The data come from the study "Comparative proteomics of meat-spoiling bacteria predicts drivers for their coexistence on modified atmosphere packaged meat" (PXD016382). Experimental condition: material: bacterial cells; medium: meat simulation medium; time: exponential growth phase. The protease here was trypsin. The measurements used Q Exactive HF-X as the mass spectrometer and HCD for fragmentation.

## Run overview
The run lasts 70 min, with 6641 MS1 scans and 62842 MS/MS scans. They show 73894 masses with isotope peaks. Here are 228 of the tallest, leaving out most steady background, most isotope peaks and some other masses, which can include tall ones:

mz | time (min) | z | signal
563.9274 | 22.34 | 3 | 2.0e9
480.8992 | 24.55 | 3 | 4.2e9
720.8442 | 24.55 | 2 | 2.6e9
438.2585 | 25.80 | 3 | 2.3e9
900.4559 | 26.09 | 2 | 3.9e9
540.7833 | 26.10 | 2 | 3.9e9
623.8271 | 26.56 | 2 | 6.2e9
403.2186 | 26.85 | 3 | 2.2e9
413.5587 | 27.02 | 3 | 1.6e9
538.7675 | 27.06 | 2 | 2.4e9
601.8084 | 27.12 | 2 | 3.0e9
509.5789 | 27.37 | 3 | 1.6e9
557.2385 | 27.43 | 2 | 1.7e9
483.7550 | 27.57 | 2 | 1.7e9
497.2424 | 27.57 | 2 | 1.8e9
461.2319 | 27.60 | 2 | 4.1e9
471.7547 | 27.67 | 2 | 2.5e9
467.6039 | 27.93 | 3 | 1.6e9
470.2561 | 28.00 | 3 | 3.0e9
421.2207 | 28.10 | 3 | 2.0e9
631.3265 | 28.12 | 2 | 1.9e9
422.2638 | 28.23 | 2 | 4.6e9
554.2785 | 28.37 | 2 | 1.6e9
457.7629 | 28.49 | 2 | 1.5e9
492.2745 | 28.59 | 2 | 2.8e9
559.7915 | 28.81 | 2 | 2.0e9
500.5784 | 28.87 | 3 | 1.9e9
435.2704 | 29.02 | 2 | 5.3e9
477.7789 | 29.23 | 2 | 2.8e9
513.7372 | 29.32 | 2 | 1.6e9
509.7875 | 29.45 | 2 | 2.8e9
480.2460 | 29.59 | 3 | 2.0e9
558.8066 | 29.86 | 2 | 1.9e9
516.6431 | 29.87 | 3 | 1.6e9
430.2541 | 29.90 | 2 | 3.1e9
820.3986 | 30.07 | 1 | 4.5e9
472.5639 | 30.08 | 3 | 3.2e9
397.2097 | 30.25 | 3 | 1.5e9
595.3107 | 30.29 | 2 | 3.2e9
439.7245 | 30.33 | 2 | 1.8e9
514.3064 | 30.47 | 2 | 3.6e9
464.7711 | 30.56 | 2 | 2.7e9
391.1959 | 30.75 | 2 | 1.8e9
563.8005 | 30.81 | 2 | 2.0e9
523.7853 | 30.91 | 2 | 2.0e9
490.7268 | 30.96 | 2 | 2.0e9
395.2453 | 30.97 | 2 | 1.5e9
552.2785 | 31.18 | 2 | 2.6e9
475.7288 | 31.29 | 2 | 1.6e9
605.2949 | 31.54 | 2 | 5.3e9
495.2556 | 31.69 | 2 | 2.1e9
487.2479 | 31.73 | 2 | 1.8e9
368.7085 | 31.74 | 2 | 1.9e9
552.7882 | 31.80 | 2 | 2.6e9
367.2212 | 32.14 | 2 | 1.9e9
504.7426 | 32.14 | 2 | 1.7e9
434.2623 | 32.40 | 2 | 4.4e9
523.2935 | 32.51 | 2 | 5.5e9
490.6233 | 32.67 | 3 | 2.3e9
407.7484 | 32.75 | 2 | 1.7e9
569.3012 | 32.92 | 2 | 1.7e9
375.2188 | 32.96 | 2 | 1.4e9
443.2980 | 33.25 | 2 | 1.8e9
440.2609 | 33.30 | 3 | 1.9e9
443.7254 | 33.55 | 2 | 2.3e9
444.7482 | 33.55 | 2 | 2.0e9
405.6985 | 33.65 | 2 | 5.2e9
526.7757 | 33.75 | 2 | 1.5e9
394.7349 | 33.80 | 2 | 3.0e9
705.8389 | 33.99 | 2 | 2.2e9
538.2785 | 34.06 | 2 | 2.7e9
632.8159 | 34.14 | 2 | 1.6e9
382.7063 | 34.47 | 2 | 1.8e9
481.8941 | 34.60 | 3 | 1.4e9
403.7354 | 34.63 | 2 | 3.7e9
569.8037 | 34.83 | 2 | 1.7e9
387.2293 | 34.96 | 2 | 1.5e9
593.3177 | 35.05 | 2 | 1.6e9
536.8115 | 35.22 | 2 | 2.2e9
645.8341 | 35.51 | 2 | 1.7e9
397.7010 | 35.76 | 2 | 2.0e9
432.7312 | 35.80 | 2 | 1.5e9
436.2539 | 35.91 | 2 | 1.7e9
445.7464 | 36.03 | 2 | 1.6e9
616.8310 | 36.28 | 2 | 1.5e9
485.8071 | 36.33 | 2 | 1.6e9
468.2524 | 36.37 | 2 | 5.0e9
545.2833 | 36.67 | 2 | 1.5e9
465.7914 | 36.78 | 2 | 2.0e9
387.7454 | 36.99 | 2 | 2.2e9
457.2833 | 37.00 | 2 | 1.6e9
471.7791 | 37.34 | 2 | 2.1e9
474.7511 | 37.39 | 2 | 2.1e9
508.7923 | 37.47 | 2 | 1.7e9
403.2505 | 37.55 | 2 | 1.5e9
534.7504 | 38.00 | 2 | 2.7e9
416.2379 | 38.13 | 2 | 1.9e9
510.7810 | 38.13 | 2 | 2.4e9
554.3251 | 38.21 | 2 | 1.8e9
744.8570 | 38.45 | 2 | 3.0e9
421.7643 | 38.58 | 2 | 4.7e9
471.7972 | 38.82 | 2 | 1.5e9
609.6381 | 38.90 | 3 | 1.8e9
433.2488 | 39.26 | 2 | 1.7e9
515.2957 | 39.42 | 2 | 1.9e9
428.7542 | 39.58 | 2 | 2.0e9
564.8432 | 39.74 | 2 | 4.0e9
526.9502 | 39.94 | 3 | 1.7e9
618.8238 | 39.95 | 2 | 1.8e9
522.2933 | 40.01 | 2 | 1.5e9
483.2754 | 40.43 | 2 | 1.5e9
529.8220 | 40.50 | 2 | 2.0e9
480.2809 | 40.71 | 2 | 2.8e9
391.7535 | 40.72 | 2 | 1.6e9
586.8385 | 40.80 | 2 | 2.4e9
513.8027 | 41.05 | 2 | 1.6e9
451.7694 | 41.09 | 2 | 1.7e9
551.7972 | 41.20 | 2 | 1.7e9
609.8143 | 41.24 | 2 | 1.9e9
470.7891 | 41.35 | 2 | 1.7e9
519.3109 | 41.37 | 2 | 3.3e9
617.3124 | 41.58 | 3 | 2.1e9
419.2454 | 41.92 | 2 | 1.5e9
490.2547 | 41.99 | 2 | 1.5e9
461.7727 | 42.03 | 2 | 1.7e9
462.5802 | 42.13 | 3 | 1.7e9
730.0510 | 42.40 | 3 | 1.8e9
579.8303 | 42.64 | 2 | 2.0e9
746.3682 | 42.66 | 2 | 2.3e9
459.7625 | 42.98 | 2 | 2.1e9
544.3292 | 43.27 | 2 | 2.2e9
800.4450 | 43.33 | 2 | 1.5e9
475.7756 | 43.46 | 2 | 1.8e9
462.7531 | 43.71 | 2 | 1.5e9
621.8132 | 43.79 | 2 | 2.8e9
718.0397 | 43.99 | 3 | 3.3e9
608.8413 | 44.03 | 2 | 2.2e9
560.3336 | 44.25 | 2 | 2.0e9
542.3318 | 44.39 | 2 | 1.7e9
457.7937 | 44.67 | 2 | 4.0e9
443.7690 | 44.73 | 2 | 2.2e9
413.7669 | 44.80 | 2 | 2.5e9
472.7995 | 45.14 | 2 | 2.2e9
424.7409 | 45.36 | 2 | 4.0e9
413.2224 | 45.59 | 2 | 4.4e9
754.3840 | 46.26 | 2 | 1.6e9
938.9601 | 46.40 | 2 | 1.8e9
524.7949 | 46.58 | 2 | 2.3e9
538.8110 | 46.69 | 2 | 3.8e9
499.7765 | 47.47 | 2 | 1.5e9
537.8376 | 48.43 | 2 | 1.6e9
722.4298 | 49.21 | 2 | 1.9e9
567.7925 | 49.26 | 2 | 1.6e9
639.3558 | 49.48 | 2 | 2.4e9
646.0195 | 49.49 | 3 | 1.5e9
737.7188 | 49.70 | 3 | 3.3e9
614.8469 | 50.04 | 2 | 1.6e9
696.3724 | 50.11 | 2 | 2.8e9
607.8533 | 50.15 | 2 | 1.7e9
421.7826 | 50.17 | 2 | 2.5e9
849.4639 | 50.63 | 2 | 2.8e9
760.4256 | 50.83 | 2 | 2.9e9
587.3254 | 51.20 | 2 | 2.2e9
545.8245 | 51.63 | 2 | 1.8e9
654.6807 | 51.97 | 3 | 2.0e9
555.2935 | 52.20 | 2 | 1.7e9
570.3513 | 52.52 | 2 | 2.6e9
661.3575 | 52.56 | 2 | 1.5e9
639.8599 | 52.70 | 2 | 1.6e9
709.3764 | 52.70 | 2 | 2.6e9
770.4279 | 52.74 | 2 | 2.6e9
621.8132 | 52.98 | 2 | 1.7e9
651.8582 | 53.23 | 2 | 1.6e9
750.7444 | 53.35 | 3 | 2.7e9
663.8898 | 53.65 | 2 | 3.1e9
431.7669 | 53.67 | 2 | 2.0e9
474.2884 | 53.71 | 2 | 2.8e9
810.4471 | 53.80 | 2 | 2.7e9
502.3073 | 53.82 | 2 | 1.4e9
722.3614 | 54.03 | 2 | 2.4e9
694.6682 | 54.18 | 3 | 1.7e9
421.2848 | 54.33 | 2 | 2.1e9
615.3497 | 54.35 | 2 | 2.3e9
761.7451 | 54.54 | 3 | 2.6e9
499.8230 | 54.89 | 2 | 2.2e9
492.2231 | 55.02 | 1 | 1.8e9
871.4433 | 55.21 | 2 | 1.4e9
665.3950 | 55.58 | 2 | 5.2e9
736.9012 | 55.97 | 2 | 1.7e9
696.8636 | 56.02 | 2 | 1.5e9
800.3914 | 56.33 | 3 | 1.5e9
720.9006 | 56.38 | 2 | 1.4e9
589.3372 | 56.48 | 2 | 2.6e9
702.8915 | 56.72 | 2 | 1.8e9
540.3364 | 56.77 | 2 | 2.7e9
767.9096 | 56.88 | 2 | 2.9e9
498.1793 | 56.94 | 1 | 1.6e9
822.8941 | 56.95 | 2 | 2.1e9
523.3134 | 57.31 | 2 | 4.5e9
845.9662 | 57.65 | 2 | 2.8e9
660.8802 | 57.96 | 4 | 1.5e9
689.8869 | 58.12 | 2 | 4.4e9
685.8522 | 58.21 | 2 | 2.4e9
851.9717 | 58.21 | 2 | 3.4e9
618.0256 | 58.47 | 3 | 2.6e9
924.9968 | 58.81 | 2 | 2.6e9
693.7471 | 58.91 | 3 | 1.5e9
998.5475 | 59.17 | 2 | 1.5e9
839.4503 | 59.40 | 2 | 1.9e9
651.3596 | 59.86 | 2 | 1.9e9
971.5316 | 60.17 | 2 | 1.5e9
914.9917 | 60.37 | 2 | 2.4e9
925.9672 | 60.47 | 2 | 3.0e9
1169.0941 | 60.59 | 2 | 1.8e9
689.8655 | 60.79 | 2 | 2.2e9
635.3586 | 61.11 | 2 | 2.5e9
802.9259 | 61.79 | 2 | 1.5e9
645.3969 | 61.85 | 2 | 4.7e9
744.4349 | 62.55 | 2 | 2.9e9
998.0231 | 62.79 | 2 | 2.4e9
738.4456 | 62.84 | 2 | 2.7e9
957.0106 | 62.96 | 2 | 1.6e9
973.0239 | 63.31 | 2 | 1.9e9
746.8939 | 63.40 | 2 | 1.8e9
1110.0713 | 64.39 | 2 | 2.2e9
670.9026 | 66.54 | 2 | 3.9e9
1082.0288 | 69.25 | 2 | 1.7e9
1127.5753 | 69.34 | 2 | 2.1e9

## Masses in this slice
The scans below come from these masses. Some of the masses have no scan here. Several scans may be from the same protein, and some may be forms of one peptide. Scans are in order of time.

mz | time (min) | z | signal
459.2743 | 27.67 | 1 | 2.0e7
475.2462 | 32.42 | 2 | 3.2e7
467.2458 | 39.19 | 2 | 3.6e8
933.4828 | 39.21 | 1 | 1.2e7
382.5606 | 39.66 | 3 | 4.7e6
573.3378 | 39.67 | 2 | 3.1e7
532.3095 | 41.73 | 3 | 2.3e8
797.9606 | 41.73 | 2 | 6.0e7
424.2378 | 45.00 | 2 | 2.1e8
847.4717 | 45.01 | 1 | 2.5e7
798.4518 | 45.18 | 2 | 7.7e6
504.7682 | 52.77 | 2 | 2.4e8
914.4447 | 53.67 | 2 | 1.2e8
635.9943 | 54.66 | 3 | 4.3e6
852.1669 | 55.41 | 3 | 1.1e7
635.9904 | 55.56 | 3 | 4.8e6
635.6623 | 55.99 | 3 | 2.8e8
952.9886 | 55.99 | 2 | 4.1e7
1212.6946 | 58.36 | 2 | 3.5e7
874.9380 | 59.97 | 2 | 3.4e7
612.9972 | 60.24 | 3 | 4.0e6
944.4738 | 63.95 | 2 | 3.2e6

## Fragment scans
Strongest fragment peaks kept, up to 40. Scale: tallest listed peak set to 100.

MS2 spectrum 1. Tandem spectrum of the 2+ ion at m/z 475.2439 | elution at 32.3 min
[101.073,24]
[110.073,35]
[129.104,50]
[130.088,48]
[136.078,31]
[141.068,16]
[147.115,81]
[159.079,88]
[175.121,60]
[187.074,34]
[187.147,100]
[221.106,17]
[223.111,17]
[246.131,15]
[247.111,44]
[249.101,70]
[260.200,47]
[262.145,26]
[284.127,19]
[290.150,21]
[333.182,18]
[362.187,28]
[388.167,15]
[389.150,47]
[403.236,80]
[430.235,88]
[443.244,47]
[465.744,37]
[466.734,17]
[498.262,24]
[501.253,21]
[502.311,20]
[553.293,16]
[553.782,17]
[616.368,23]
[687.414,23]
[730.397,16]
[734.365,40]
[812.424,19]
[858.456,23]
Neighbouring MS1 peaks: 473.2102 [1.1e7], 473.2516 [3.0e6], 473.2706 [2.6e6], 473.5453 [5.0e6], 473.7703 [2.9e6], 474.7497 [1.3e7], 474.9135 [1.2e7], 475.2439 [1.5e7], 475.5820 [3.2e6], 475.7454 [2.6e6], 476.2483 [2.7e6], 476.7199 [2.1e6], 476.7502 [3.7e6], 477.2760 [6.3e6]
Rank 1: M[+15.9949]DANEIIK
Confidence: high, 99%
From: 2,3,4,5-tetrahydropyridine-2,6-dicarboxylate N-acetyltransferase (dapD, A0AAW9JUV0)
Peak labels: y1 +K at 147.12 | y2 +I at 260.20 | y5 +NEI at 616.37 | y6 +A at 687.41 | y1-NH3 at 130.09

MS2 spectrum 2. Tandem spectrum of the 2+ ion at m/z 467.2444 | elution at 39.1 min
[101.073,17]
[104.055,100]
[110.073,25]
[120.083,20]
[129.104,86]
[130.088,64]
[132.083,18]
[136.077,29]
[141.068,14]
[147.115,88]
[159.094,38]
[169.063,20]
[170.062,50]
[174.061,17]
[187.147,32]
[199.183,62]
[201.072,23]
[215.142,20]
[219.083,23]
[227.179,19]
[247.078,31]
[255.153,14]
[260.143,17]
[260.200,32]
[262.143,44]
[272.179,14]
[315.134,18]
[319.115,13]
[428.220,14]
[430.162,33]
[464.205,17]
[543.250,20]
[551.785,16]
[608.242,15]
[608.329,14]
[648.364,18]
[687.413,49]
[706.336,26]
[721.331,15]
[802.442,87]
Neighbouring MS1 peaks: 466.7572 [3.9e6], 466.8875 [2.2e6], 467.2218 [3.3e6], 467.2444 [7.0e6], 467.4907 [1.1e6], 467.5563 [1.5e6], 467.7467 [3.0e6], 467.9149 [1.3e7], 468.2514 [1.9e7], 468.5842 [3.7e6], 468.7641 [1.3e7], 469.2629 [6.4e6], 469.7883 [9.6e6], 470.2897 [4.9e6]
Compared with scan 1, this peptide measures about 16.00 Da lighter. Shared peaks include scan 1's y1, y2 and y6.
Rank 1: MDANEIIK
Confidence: high, 98%
From: 2,3,4,5-tetrahydropyridine-2,6-dicarboxylate N-acetyltransferase (dapD, A0AAW9JUV0)
Peak labels: y1 +K at 147.12 | y2 +I at 260.20 | y6 at 687.41 | y7 +D at 802.44 | b2 +MD at 247.08 | y1-H2O at 129.10 | y1-NH3 at 130.09 | a2 at 219.08 | int ANE at 315.13 | int ANEI at 428.22 | int DANE at 430.16 | immonium M at 104.06

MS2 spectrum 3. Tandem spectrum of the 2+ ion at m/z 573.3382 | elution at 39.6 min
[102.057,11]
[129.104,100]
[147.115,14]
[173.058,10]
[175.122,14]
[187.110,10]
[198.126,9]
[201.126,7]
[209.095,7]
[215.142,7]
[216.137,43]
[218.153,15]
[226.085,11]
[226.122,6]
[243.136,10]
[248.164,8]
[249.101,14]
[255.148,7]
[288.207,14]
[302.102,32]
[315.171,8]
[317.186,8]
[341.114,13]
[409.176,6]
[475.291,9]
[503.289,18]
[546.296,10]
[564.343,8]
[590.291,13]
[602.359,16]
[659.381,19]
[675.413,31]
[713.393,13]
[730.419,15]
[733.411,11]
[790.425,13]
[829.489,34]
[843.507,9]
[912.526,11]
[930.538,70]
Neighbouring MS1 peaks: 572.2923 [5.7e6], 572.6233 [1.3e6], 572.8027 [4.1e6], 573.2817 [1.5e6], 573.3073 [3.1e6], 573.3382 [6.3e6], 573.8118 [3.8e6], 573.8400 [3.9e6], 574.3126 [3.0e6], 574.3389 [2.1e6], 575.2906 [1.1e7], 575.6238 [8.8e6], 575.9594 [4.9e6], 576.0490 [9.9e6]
Rank 1: SKTGLIEELR
Confidence: high, 99%
From: 2,3,4,5-tetrahydropyridine-2,6-dicarboxylate N-acetyltransferase (dapD, A0AAW9JUV0)
Peak labels: y1 +R at 175.12 | y2 +L at 288.21 | y4 +EE at 546.30 | y5 +I at 659.38 | y7 +GL at 829.49 | y8 +T at 930.54 | b2 +SK at 216.14 | b3 +T at 317.19 | y8-H2O at 912.53 | b2-H2O at 198.13 | immonium E at 102.06
Apparently also in the isolation window: NGEIQVGEVAK (2+, m/z 572.31): y1 at 147.12 | y2 at 218.15 | y5 at 503.29 | y6 at 602.36 | y7 at 730.42 | y8 at 843.51

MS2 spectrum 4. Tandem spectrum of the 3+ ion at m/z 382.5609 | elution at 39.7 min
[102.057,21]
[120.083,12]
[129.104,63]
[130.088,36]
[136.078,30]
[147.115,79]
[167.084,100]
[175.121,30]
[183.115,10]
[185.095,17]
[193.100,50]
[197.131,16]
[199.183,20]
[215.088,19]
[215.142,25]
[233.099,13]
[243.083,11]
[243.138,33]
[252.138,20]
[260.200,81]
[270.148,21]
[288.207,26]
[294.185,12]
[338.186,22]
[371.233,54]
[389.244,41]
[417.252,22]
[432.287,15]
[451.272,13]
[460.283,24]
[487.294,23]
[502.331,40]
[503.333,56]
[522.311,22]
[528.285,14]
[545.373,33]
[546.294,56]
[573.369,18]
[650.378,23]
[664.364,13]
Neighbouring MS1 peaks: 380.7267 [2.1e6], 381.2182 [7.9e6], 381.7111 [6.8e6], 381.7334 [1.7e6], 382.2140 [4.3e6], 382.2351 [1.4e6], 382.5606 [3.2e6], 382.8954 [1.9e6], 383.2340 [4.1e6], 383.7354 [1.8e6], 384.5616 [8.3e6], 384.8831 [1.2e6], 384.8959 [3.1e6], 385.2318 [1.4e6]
The same neutral mass as scan 3, at another charge and at about the same time. Recurring here: that scan's y1, y2 and y4.
Rank 1: SKTGLIEELR
Confidence: fairly high, 85%
From: 2,3,4,5-tetrahydropyridine-2,6-dicarboxylate N-acetyltransferase (dapD, A0AAW9JUV0)
Peak labels: y1 +R at 175.12 | y2 +L at 288.21 | y3 +E at 417.25 | y4 +E at 546.29 | b5 at 487.29 | y4-H2O at 528.29 | immonium E at 102.06

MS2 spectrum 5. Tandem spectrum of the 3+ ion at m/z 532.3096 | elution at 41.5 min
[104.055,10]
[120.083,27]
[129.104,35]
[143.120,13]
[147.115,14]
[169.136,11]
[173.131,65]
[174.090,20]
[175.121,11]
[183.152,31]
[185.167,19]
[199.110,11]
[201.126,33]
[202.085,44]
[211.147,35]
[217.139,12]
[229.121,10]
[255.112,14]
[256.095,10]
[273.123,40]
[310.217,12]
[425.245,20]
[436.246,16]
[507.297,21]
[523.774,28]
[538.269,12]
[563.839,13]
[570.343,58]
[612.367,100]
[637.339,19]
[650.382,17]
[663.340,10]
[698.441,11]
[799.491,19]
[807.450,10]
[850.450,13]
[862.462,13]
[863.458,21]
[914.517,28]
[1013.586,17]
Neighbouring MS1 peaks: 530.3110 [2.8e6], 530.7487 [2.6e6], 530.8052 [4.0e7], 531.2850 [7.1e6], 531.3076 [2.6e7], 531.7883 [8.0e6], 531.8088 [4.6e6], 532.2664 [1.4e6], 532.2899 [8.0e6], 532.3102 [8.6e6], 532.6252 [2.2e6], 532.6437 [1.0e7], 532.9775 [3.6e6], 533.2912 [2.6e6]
Rank 1: NSAVPLVDTKPLNAR
Confidence: high, 99%
From: 2,3,4,5-tetrahydropyridine-2,6-dicarboxylate N-acetyltransferase (dapD, A0AAW9JUV0)
Peak labels: y1 +R at 175.12 | y5 at 570.34 | y6 +K at 698.44 | y7 +T at 799.49 | y8 +D at 914.52 | y9 +V at 1013.59 | y9^2 at 507.30 | y10^2 +L at 563.84 | y11^2 +P at 612.37 | b2 +NS at 202.09 | b3 +A at 273.12 | b3-H2O at 255.11 | b3-NH3 at 256.10 | a2 at 174.09 | int PL-CO at 183.15 | int PL at 211.15 | int VPL at 310.22 | int PLVD at 425.25

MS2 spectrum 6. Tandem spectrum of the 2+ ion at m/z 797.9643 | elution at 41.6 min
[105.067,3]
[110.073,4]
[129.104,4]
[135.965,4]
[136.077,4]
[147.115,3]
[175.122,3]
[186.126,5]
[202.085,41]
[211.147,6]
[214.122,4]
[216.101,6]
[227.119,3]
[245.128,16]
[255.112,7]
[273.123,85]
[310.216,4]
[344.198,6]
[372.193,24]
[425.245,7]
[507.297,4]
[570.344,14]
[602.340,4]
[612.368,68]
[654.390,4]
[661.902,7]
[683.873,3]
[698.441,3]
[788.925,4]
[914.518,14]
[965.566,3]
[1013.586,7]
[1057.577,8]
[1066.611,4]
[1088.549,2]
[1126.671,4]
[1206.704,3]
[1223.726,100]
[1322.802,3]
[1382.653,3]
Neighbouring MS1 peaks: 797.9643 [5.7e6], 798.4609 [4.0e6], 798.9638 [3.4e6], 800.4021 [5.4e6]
The same neutral mass as scan 5, in a different charge state and at about the same time. Recurring here: scan 5's b3, y1, y5, y6, y8, y9, y9^2 and y11^2.
Rank 1: NSAVPLVDTKPLNAR
Confidence: high, 99%
From: 2,3,4,5-tetrahydropyridine-2,6-dicarboxylate N-acetyltransferase (dapD, A0AAW9JUV0)
Peak labels: y1 +R at 175.12 | y5 at 570.34 | y6 +K at 698.44 | y8 +DT at 914.52 | y9 +V at 1013.59 | y9^2 at 507.30 | y10 +L at 1126.67 | y11 +P at 1223.73 | y11^2 at 612.37 | y12 +V at 1322.80 | y12^2 at 661.90 | b2 +NS at 202.09 | b3 +A at 273.12 | b4 +V at 372.19 | y11-NH3 at 1206.70 | b3-H2O at 255.11 | a3 at 245.13 | a4 at 344.20 | int PL at 211.15 | int VPL at 310.22 | int PLVD at 425.25 | int PLVDTK at 654.39

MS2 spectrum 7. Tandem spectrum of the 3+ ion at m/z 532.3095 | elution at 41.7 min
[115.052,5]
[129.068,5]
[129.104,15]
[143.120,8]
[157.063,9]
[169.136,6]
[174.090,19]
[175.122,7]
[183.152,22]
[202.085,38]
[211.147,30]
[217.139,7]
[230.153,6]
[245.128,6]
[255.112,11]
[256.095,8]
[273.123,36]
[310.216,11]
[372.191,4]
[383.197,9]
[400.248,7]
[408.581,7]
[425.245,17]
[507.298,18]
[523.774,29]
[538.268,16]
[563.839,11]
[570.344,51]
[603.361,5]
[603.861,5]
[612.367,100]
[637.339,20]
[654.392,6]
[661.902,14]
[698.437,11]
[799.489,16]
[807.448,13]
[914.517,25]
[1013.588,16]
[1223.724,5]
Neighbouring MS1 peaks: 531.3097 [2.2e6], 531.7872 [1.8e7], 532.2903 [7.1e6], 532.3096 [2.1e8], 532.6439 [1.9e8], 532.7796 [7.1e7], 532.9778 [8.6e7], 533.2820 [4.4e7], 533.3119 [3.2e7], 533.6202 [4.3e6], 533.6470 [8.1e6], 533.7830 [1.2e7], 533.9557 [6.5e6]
The same precursor as scan 5 and at about the same time. The peaks in common include that scan's y5, y6, y7, y8, y9, y9^2, y10^2 and y11^2.
Rank 1: NSAVPLVDTKPLNAR
Confidence: high, 99%
From: 2,3,4,5-tetrahydropyridine-2,6-dicarboxylate N-acetyltransferase (dapD, A0AAW9JUV0)
Peak labels: y1 +R at 175.12 | y5 at 570.34 | y6 +K at 698.44 | y7 +T at 799.49 | y7^2 at 400.25 | y8 +D at 914.52 | y9 +V at 1013.59 | y9^2 at 507.30 | y10^2 +L at 563.84 | y11 +P at 1223.72 | y11^2 at 612.37 | y12^2 +V at 661.90 | b2 +NS at 202.09 | b3 +A at 273.12 | b4 +V at 372.19 | y11-H2O^2 at 603.36 | b3-H2O at 255.11 | b3-NH3 at 256.10 | a2 at 174.09 | a3 at 245.13 | int PL-CO at 183.15 | int PL at 211.15 | int TK at 230.15 | int VPL at 310.22 | int PLVD at 425.25 | int PLVDTK at 654.39 | y11-H2O^2 M+1 at 603.86

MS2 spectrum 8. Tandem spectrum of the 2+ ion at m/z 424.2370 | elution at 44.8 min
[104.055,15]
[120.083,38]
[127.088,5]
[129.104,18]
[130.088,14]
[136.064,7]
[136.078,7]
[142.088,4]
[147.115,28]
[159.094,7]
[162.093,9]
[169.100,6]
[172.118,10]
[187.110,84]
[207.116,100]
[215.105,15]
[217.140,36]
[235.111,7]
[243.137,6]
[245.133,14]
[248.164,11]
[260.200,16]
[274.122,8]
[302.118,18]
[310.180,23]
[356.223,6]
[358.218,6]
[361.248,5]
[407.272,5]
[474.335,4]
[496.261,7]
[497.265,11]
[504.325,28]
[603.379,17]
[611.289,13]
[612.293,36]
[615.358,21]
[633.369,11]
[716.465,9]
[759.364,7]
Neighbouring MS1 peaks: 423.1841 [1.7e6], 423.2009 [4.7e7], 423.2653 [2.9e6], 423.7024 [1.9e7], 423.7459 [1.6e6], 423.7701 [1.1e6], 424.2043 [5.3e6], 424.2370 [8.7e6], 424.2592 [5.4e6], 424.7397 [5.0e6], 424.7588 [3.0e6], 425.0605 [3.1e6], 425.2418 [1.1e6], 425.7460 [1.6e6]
Rank 1: DVEPFLK
Confidence: high, 99%
From: 2,3,4,5-tetrahydropyridine-2,6-dicarboxylate N-acetyltransferase (dapD, A0AAW9JUV0)
Peak labels: y1 +K at 147.12 | y2 +L at 260.20 | y3 +F at 407.27 | y4 +P at 504.33 | y5 +E at 633.37 | b2 +DV at 215.11 | y1-H2O at 129.10 | y1-NH3 at 130.09 | y5-H2O at 615.36 | a2 at 187.11 | int PFL at 358.22 | immonium F at 120.08

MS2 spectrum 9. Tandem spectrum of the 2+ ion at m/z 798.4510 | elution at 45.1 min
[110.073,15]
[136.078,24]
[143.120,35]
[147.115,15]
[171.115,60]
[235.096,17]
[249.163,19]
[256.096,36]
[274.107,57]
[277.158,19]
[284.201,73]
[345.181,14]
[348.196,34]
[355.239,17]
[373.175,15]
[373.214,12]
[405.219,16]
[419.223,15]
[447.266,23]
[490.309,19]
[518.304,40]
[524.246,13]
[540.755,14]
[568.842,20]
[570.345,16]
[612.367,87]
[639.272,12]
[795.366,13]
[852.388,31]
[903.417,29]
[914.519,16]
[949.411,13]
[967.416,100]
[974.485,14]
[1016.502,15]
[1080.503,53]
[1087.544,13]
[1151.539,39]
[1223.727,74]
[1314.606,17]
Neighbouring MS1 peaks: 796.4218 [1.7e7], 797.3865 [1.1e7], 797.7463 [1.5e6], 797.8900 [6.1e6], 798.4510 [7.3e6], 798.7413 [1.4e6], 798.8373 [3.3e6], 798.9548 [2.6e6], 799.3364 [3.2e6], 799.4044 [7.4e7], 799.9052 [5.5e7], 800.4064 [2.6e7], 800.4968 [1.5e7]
Against scan 6, this peptide measures about 0.97 Da heavier. Shared peaks include scan 6's y5, y8, y11 and y11^2. Moved by the same mass: scan 6's b4 to 373.18.
Rank 1: N[+0.9840]SAVPLVDTKPLNAR
Confidence: medium, 70%
From: 2,3,4,5-tetrahydropyridine-2,6-dicarboxylate N-acetyltransferase (dapD, A0AAW9JUV0), if the peptide is right
Peak labels: y5 at 570.35 | y8 +DTK at 914.52 | y11 +PLV at 1223.73 | y11^2 at 612.37 | b3 +N[+0.9840]SA at 274.11 | b4 +V at 373.18 | b3-H2O at 256.10 | a4 at 345.18

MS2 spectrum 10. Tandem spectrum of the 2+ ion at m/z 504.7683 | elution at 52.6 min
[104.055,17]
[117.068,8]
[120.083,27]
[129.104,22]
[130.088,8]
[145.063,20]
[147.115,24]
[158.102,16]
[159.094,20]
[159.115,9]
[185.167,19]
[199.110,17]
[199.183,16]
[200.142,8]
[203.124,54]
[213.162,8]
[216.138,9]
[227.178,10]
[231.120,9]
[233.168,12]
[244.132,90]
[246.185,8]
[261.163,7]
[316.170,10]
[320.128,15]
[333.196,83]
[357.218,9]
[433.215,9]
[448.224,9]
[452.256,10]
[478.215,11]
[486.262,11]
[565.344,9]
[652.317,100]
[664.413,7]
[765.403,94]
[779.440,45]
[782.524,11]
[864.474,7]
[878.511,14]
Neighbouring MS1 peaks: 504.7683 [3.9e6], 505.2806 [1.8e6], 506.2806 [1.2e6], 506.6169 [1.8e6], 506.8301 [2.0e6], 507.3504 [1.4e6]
Rank 1: SGVLFGDWK
Confidence: high, 99%
From: 2,3,4,5-tetrahydropyridine-2,6-dicarboxylate N-acetyltransferase (dapD, A0AAW9JUV0)
Peak labels: y1 +K at 147.12 | y2 +W at 333.20 | y3 +D at 448.22 | y5 +FG at 652.32 | y6 +L at 765.40 | y7 +V at 864.47 | b2 +SG at 145.06 | b3 +V at 244.13 | b4 +L at 357.22 | y1-H2O at 129.10 | y1-NH3 at 130.09 | y2-NH3 at 316.17 | a2 at 117.07 | a3 at 216.14 | int VL-CO at 185.17 | int VL at 213.16 | int LF-CO at 233.17 | int LF at 261.16 | int FGD at 320.13 | int LFGD at 433.22 | immonium F at 120.08 | immonium W at 159.09
Apparently also in the isolation window: MVDVLTGFK (2+, m/z 505.28): b2 at 231.12 | y4 at 452.26 | y5 at 565.34 | y6 at 664.41 | y7 at 779.44 | y8 at 878.51

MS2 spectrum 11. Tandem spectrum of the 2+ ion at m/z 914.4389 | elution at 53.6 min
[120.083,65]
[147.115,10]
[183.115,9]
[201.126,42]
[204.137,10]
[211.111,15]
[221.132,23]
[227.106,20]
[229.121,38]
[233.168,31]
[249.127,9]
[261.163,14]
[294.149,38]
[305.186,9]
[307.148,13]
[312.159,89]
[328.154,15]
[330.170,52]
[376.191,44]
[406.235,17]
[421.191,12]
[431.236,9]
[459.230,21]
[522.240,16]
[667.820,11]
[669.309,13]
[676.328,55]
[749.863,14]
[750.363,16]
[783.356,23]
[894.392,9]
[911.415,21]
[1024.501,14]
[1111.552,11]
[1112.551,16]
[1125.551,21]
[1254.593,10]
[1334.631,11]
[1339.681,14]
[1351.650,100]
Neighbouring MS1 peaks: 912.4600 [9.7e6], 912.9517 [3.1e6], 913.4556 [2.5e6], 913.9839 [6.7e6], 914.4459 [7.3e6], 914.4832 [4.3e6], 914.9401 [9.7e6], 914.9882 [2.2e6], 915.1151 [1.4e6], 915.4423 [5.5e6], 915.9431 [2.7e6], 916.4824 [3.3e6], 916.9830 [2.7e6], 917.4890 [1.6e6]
Rank 1: EVTFPETIQNFTNC[+57.0215]K
Confidence: fairly high, 90%
From: 2,3,4,5-tetrahydropyridine-2,6-dicarboxylate N-acetyltransferase (dapD, A0AAW9JUV0)
Peak labels: y1 +K at 147.12 | y2 +C[+57.0215] at 307.15 | y3 +N at 421.19 | y4 +T at 522.24 | y5 +F at 669.31 | y6 +N at 783.36 | y7 +Q at 911.42 | y8 +I at 1024.50 | y9 +T at 1125.55 | y10 +E at 1254.59 | y11 +P at 1351.65 | y11^2 at 676.33 | y12^2 +F at 749.86 | b2 +EV at 229.12 | b3 +T at 330.17 | y7-NH3 at 894.39 | y11-NH3 at 1334.63 | y11-NH3^2 at 667.82 | b2-H2O at 211.11 | b3-H2O at 312.16 | b4-H2O at 459.23 | a2 at 201.13 | int TF-CO at 221.13 | int PE at 227.11 | int TF at 249.13 | int PET at 328.15 | immonium F at 120.08 | y12^2 M+1 at 750.36
Apparently also in the isolation window: FIDINLNQYSNVTTGK (2+, m/z 913.98): y2 at 204.14 | b2 at 261.16 | y3 at 305.19 | b3 at 376.19 | y4 at 406.24 | y10 at 1111.55

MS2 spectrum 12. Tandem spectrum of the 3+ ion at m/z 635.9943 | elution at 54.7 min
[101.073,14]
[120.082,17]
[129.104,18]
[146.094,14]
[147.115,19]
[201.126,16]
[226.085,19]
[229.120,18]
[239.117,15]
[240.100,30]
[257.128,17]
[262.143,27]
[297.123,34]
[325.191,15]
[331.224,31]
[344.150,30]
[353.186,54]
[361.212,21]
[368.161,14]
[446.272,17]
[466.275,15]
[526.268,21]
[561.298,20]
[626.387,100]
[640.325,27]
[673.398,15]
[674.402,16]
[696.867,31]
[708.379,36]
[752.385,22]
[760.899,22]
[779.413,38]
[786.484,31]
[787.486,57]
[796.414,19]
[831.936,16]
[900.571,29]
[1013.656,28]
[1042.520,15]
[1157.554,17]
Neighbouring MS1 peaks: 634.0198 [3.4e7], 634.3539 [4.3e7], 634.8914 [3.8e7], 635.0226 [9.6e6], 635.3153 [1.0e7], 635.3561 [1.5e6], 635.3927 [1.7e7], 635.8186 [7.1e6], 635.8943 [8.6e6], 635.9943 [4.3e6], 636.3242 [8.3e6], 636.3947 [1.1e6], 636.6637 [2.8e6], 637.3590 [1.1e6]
Rank 1: ENAAQIIDYVVEN[+0.9840]DRR
Confidence: medium, 80%
From: 2,3,4,5-tetrahydropyridine-2,6-dicarboxylate N-acetyltransferase (dapD, A0AAW9JUV0), if the peptide is right
Peak labels: y2 +RR at 331.22 | y8^2 at 526.27 | y10^2 +ID at 640.33 | y11^2 +I at 696.87 | y12^2 +Q at 760.90 | y13^2 +A at 796.41 | y14^2 +A at 831.94 | y12-NH3^2 at 752.39 | b2-H2O at 226.09 | b3-H2O at 297.12 | b4-H2O at 368.16 | int NAA at 257.13 | int VEN[+0.9840] at 344.15 | immonium Q at 101.07

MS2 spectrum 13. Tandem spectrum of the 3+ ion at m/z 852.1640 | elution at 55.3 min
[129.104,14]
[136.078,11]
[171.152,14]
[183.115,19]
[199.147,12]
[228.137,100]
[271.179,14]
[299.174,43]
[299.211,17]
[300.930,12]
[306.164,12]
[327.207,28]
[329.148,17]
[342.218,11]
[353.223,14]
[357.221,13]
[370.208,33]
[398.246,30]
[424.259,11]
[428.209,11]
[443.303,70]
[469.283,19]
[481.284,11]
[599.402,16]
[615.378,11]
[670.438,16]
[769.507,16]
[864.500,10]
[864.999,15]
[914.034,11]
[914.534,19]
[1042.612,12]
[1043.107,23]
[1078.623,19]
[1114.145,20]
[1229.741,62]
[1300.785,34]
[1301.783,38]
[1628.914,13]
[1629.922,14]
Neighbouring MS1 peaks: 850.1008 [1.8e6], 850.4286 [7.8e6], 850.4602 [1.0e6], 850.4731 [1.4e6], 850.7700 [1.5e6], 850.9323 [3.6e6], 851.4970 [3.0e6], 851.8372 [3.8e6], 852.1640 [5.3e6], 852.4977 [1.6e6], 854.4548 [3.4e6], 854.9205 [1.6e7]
Rank 1: GAVVAAGSIVVNDVAPYTVVAGVPAKK at M+2
Confidence: low, 45%
Other contenders: GAVVAAGSIVVN[+0.9840]DVAPYTVVAGVPAKK at M+1 (low, 40%)
The extra dalton could be deamidation or an isotope peak.
From: 2,3,4,5-tetrahydropyridine-2,6-dicarboxylate N-acetyltransferase (dapD, A0AAW9JUV0)
Peak labels, taking the likeliest candidate: y4 at 443.30 | y7 +AGV at 670.44 | y8 +V at 769.51 | y12 at 1229.74 | y12^2 at 615.38 | y13 +A at 1300.79 | y16 +NDV at 1628.91 | y17^2 +V at 864.50 | y18^2 +V at 914.03 | y21^2 +GSI at 1042.61 | b3 +GAV at 228.14 | b4 +V at 327.21 | b5 +A at 398.25 | b6 +A at 469.28 | y1-H2O at 129.10 | a4 at 299.21 | int VV-CO at 171.15 | int VV at 199.15 | int VAAG at 299.17 | int VND at 329.15 | int GSIV at 357.22 | immonium Y at 136.08 | y17^2 M+1 at 865.00 | y18^2 M+1 at 914.53 | y21^2 M+1 at 1043.11 | y13 M+1 at 1301.78 | y16 M+1 at 1629.92

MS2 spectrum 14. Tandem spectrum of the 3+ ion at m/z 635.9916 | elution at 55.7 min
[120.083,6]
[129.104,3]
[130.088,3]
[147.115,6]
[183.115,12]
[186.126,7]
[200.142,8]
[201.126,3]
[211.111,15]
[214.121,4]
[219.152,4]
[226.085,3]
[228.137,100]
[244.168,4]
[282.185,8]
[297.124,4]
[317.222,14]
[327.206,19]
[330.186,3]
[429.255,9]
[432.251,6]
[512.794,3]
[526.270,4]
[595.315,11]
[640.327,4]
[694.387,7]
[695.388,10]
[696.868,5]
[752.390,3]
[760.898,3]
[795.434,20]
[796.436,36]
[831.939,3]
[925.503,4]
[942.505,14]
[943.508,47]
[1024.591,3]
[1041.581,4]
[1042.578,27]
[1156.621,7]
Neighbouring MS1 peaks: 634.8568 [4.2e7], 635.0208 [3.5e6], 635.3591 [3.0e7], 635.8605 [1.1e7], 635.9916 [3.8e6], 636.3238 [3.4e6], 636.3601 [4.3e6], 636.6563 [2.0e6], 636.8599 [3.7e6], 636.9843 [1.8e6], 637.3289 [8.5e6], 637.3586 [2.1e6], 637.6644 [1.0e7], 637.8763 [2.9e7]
Rank 1: ENAAQIIDYVVEN[+0.9840]DRR
Confidence: medium, 80%
From: 2,3,4,5-tetrahydropyridine-2,6-dicarboxylate N-acetyltransferase (dapD, A0AAW9JUV0), if the peptide is right
Peak labels: y8^2 at 526.27 | y10^2 +ID at 640.33 | y11^2 +I at 696.87 | y12^2 +Q at 760.90 | y14^2 +AA at 831.94 | y12-NH3^2 at 752.39 | b2-H2O at 226.09 | b3-H2O at 297.12

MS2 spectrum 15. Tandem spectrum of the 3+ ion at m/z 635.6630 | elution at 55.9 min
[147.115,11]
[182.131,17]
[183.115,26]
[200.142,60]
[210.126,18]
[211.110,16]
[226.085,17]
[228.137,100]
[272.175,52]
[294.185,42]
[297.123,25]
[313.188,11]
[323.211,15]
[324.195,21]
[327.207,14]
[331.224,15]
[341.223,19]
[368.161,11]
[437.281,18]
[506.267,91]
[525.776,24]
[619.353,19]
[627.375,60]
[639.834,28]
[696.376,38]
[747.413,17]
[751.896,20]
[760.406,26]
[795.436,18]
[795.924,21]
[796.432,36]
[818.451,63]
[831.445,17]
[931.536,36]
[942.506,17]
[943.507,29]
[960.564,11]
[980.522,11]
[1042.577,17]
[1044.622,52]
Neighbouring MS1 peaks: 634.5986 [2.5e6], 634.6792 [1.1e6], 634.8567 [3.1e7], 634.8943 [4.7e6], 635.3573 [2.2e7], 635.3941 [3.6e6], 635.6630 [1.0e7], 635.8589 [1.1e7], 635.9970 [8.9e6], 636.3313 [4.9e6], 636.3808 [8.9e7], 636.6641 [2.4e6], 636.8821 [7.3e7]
Rank 1: ENAAQIIDYVVENDRR
Confidence: fairly high, 90%
From: 2,3,4,5-tetrahydropyridine-2,6-dicarboxylate N-acetyltransferase (dapD, A0AAW9JUV0)
Peak labels: y2 +RR at 331.22 | y8^2 at 525.78 | y10^2 +ID at 639.83 | y11^2 +I at 696.38 | y12^2 +Q at 760.41 | y13^2 +A at 795.92 | y14^2 +A at 831.45 | y12-NH3^2 at 751.90 | b2-H2O at 226.09 | b3-H2O at 297.12 | b4-H2O at 368.16 | int AQI at 313.19 | y13^2 M+1 at 796.43
Apparently also in the isolation window: QVLLAQIPDFK (2+, m/z 636.38): y1 at 147.12 | b2 at 228.14 | y2 at 294.19 | b3 at 341.22 | y4 at 506.27 | y5 at 619.35 | y6 at 747.41 | y7 at 818.45 | y8 at 931.54 | y9 at 1044.62

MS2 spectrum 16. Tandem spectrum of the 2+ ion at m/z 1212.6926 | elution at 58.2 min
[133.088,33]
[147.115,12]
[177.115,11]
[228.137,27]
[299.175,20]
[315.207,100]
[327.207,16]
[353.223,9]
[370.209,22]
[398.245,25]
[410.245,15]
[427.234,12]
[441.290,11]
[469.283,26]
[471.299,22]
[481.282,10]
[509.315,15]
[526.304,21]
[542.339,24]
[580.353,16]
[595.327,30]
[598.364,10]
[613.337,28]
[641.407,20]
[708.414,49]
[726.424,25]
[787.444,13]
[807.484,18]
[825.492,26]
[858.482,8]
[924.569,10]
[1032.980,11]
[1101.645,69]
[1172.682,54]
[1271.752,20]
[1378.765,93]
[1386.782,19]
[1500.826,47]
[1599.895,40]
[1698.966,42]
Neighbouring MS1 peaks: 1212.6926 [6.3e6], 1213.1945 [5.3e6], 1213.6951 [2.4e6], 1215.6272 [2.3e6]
Rank 1: GAVVAAGSIVVNDVAPYTVVAGVPAK
Confidence: high, 99%
From: 2,3,4,5-tetrahydropyridine-2,6-dicarboxylate N-acetyltransferase (dapD, A0AAW9JUV0)
Peak labels: y1 +K at 147.12 | y3 +PA at 315.21 | y5 +GV at 471.30 | y6 +A at 542.34 | y7 +V at 641.41 | y11 at 1101.65 | y12 +A at 1172.68 | y13 +V at 1271.75 | y14 +D at 1386.78 | y15 +N at 1500.83 | y16 +V at 1599.90 | y17 +V at 1698.97 | b3 +GAV at 228.14 | b4 +V at 327.21 | b5 +A at 398.25 | b6 +A at 469.28 | b7 +G at 526.30 | b8 +S at 613.34 | b9 +I at 726.42 | b10 +V at 825.49 | b11 +V at 924.57 | b8-H2O at 595.33 | b9-H2O at 708.41 | b10-H2O at 807.48 | a6 at 441.29 | int VAAG at 299.18

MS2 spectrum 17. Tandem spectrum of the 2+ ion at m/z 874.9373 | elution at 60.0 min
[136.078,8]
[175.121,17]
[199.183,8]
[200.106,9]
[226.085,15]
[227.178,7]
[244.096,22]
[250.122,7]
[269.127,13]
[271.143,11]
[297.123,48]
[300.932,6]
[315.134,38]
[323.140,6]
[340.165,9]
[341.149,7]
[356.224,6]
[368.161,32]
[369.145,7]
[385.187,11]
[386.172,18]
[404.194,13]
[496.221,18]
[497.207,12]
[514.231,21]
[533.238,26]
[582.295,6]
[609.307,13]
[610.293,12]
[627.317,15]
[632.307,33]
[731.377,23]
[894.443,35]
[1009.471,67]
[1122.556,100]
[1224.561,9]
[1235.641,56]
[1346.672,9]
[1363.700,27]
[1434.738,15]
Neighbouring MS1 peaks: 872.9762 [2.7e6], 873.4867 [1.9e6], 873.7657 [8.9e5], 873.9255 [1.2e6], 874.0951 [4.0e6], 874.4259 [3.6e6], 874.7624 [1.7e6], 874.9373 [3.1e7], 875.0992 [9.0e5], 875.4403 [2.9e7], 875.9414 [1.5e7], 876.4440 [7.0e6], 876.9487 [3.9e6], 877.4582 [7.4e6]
Rank 1: ENAAQIIDYVVENDR
Confidence: high, 99%
From: 2,3,4,5-tetrahydropyridine-2,6-dicarboxylate N-acetyltransferase (dapD, A0AAW9JUV0)
Peak labels: y1 +R at 175.12 | y3 +ND at 404.19 | y4 +E at 533.24 | y5 +V at 632.31 | y6 +V at 731.38 | y7 +Y at 894.44 | y8 +D at 1009.47 | y9 +I at 1122.56 | y10 +I at 1235.64 | y11 +Q at 1363.70 | y12 +A at 1434.74 | b2 +EN at 244.10 | b3 +A at 315.13 | b4 +A at 386.17 | b5 +Q at 514.23 | b6 +I at 627.32 | y11-NH3 at 1346.67 | b2-H2O at 226.09 | b3-H2O at 297.12 | b4-H2O at 368.16 | b4-NH3 at 369.15 | b5-H2O at 496.22 | b5-NH3 at 497.21 | b6-H2O at 609.31 | b6-NH3 at 610.29 | int II-CO at 199.18 | int AQ at 200.11 | int II at 227.18 | int AAQ at 271.14 | int NAAQ at 385.19 | immonium Y at 136.08

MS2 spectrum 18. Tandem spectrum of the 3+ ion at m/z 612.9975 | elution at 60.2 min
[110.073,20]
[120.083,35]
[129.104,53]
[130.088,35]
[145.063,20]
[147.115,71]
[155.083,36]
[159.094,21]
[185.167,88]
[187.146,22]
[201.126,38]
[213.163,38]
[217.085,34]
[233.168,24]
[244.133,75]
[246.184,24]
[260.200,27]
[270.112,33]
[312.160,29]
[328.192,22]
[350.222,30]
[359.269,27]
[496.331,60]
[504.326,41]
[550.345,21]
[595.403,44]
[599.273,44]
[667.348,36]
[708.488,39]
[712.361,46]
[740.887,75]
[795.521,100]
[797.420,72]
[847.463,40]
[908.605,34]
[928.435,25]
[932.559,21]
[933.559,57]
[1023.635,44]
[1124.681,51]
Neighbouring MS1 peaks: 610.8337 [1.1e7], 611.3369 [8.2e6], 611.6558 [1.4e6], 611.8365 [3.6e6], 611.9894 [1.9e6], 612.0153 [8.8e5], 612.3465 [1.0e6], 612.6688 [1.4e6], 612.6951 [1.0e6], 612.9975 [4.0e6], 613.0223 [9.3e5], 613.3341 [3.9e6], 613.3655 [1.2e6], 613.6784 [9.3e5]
Compared with scan 10, the neutral mass is about 828.45 Da heavier. Recurring here: that scan's b2, b3 and y1.
Rank 1: SGVLFGDWKDVEPFLK
Confidence: high, 99%
From: 2,3,4,5-tetrahydropyridine-2,6-dicarboxylate N-acetyltransferase (dapD, A0AAW9JUV0)
Peak labels: y1 +K at 147.12 | y2 +L at 260.20 | y4 +PF at 504.33 | y7 +DVE at 847.46 | y11^2 at 667.35 | y12^2 +F at 740.89 | y13^2 +L at 797.42 | b2 +SG at 145.06 | b3 +V at 244.13 | y1-H2O at 129.10 | y1-NH3 at 130.09 | immonium F at 120.08 | immonium W at 159.09

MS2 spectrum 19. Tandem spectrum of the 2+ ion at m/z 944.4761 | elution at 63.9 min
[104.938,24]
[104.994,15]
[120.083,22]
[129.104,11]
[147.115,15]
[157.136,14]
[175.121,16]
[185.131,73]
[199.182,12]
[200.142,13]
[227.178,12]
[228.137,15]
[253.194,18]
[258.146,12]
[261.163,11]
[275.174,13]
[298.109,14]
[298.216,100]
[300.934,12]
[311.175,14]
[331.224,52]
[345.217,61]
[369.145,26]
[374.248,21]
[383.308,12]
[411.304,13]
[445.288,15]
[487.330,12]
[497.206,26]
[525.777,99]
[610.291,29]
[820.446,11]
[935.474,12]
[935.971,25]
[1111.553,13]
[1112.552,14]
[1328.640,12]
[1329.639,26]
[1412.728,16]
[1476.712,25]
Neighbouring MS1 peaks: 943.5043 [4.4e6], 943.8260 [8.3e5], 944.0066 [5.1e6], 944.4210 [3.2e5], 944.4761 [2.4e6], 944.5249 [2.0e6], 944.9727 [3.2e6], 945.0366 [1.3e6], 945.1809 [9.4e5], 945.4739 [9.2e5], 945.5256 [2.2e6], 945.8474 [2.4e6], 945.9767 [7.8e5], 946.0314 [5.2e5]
Rank 1: EN[-17.0265]AAQIIDYVVENDRR
Confidence: medium, 70%
From: 2,3,4,5-tetrahydropyridine-2,6-dicarboxylate N-acetyltransferase (dapD, A0AAW9JUV0), if the peptide is right
Peak labels: y1 +R at 175.12 | y2 +R at 331.22 | y8^2 at 525.78 | b3 +EN[-17.0265]A at 298.11 | b4 +A at 369.15 | b5 +Q at 497.21 | b6 +I at 610.29 | precursor-H2O^2 at 935.47 | precursor-NH3^2 at 935.97

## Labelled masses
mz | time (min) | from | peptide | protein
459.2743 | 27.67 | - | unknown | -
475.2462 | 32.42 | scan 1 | M[+15.9949]DANEIIK | dapD
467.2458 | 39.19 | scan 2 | MDANEIIK | dapD
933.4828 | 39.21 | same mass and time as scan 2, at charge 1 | MDANEIIK | dapD
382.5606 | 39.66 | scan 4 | SKTGLIEELR | dapD
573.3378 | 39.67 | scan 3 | SKTGLIEELR | dapD
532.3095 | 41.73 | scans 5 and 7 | NSAVPLVDTKPLNAR | dapD
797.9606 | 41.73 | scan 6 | NSAVPLVDTKPLNAR | dapD
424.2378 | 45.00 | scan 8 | DVEPFLK | dapD
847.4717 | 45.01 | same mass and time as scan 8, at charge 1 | DVEPFLK | dapD
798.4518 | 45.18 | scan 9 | N[+0.9840]SAVPLVDTKPLNAR (uncertain) | dapD, if the peptide is right
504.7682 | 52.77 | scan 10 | SGVLFGDWK | dapD
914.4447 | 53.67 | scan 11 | EVTFPETIQNFTNC[+57.0215]K | dapD
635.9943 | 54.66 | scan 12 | ENAAQIIDYVVEN[+0.9840]DRR (uncertain) | dapD, if the peptide is right
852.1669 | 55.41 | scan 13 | GAVVAAGSIVVNDVAPYTVVAGVPAKK at M+2 (uncertain) | dapD
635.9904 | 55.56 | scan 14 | ENAAQIIDYVVEN[+0.9840]DRR (uncertain) | dapD, if the peptide is right
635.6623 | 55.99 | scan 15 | ENAAQIIDYVVENDRR | dapD
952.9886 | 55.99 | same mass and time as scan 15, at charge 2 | ENAAQIIDYVVENDRR | dapD
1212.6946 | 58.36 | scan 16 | GAVVAAGSIVVNDVAPYTVVAGVPAK | dapD
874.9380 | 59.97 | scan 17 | ENAAQIIDYVVENDR | dapD
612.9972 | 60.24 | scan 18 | SGVLFGDWKDVEPFLK | dapD
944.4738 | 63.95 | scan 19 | EN[-17.0265]AAQIIDYVVENDRR (uncertain) | dapD, if the peptide is right

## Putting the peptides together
- Scans 1, 2, 3, 4, 5, 6, 7, 8, 10, 11, 13, 15, 16, 17 and 18: 11 peptides of 2,3,4,5-tetrahydropyridine-2,6-dicarboxylate N-acetyltransferase (dapD, A0AAW9JUV0). These scans cover residues 1-8, 29-90, 186-212 and 222-231 of its 233 residues. Scans 9, 12, 14 and 19 may belong here too.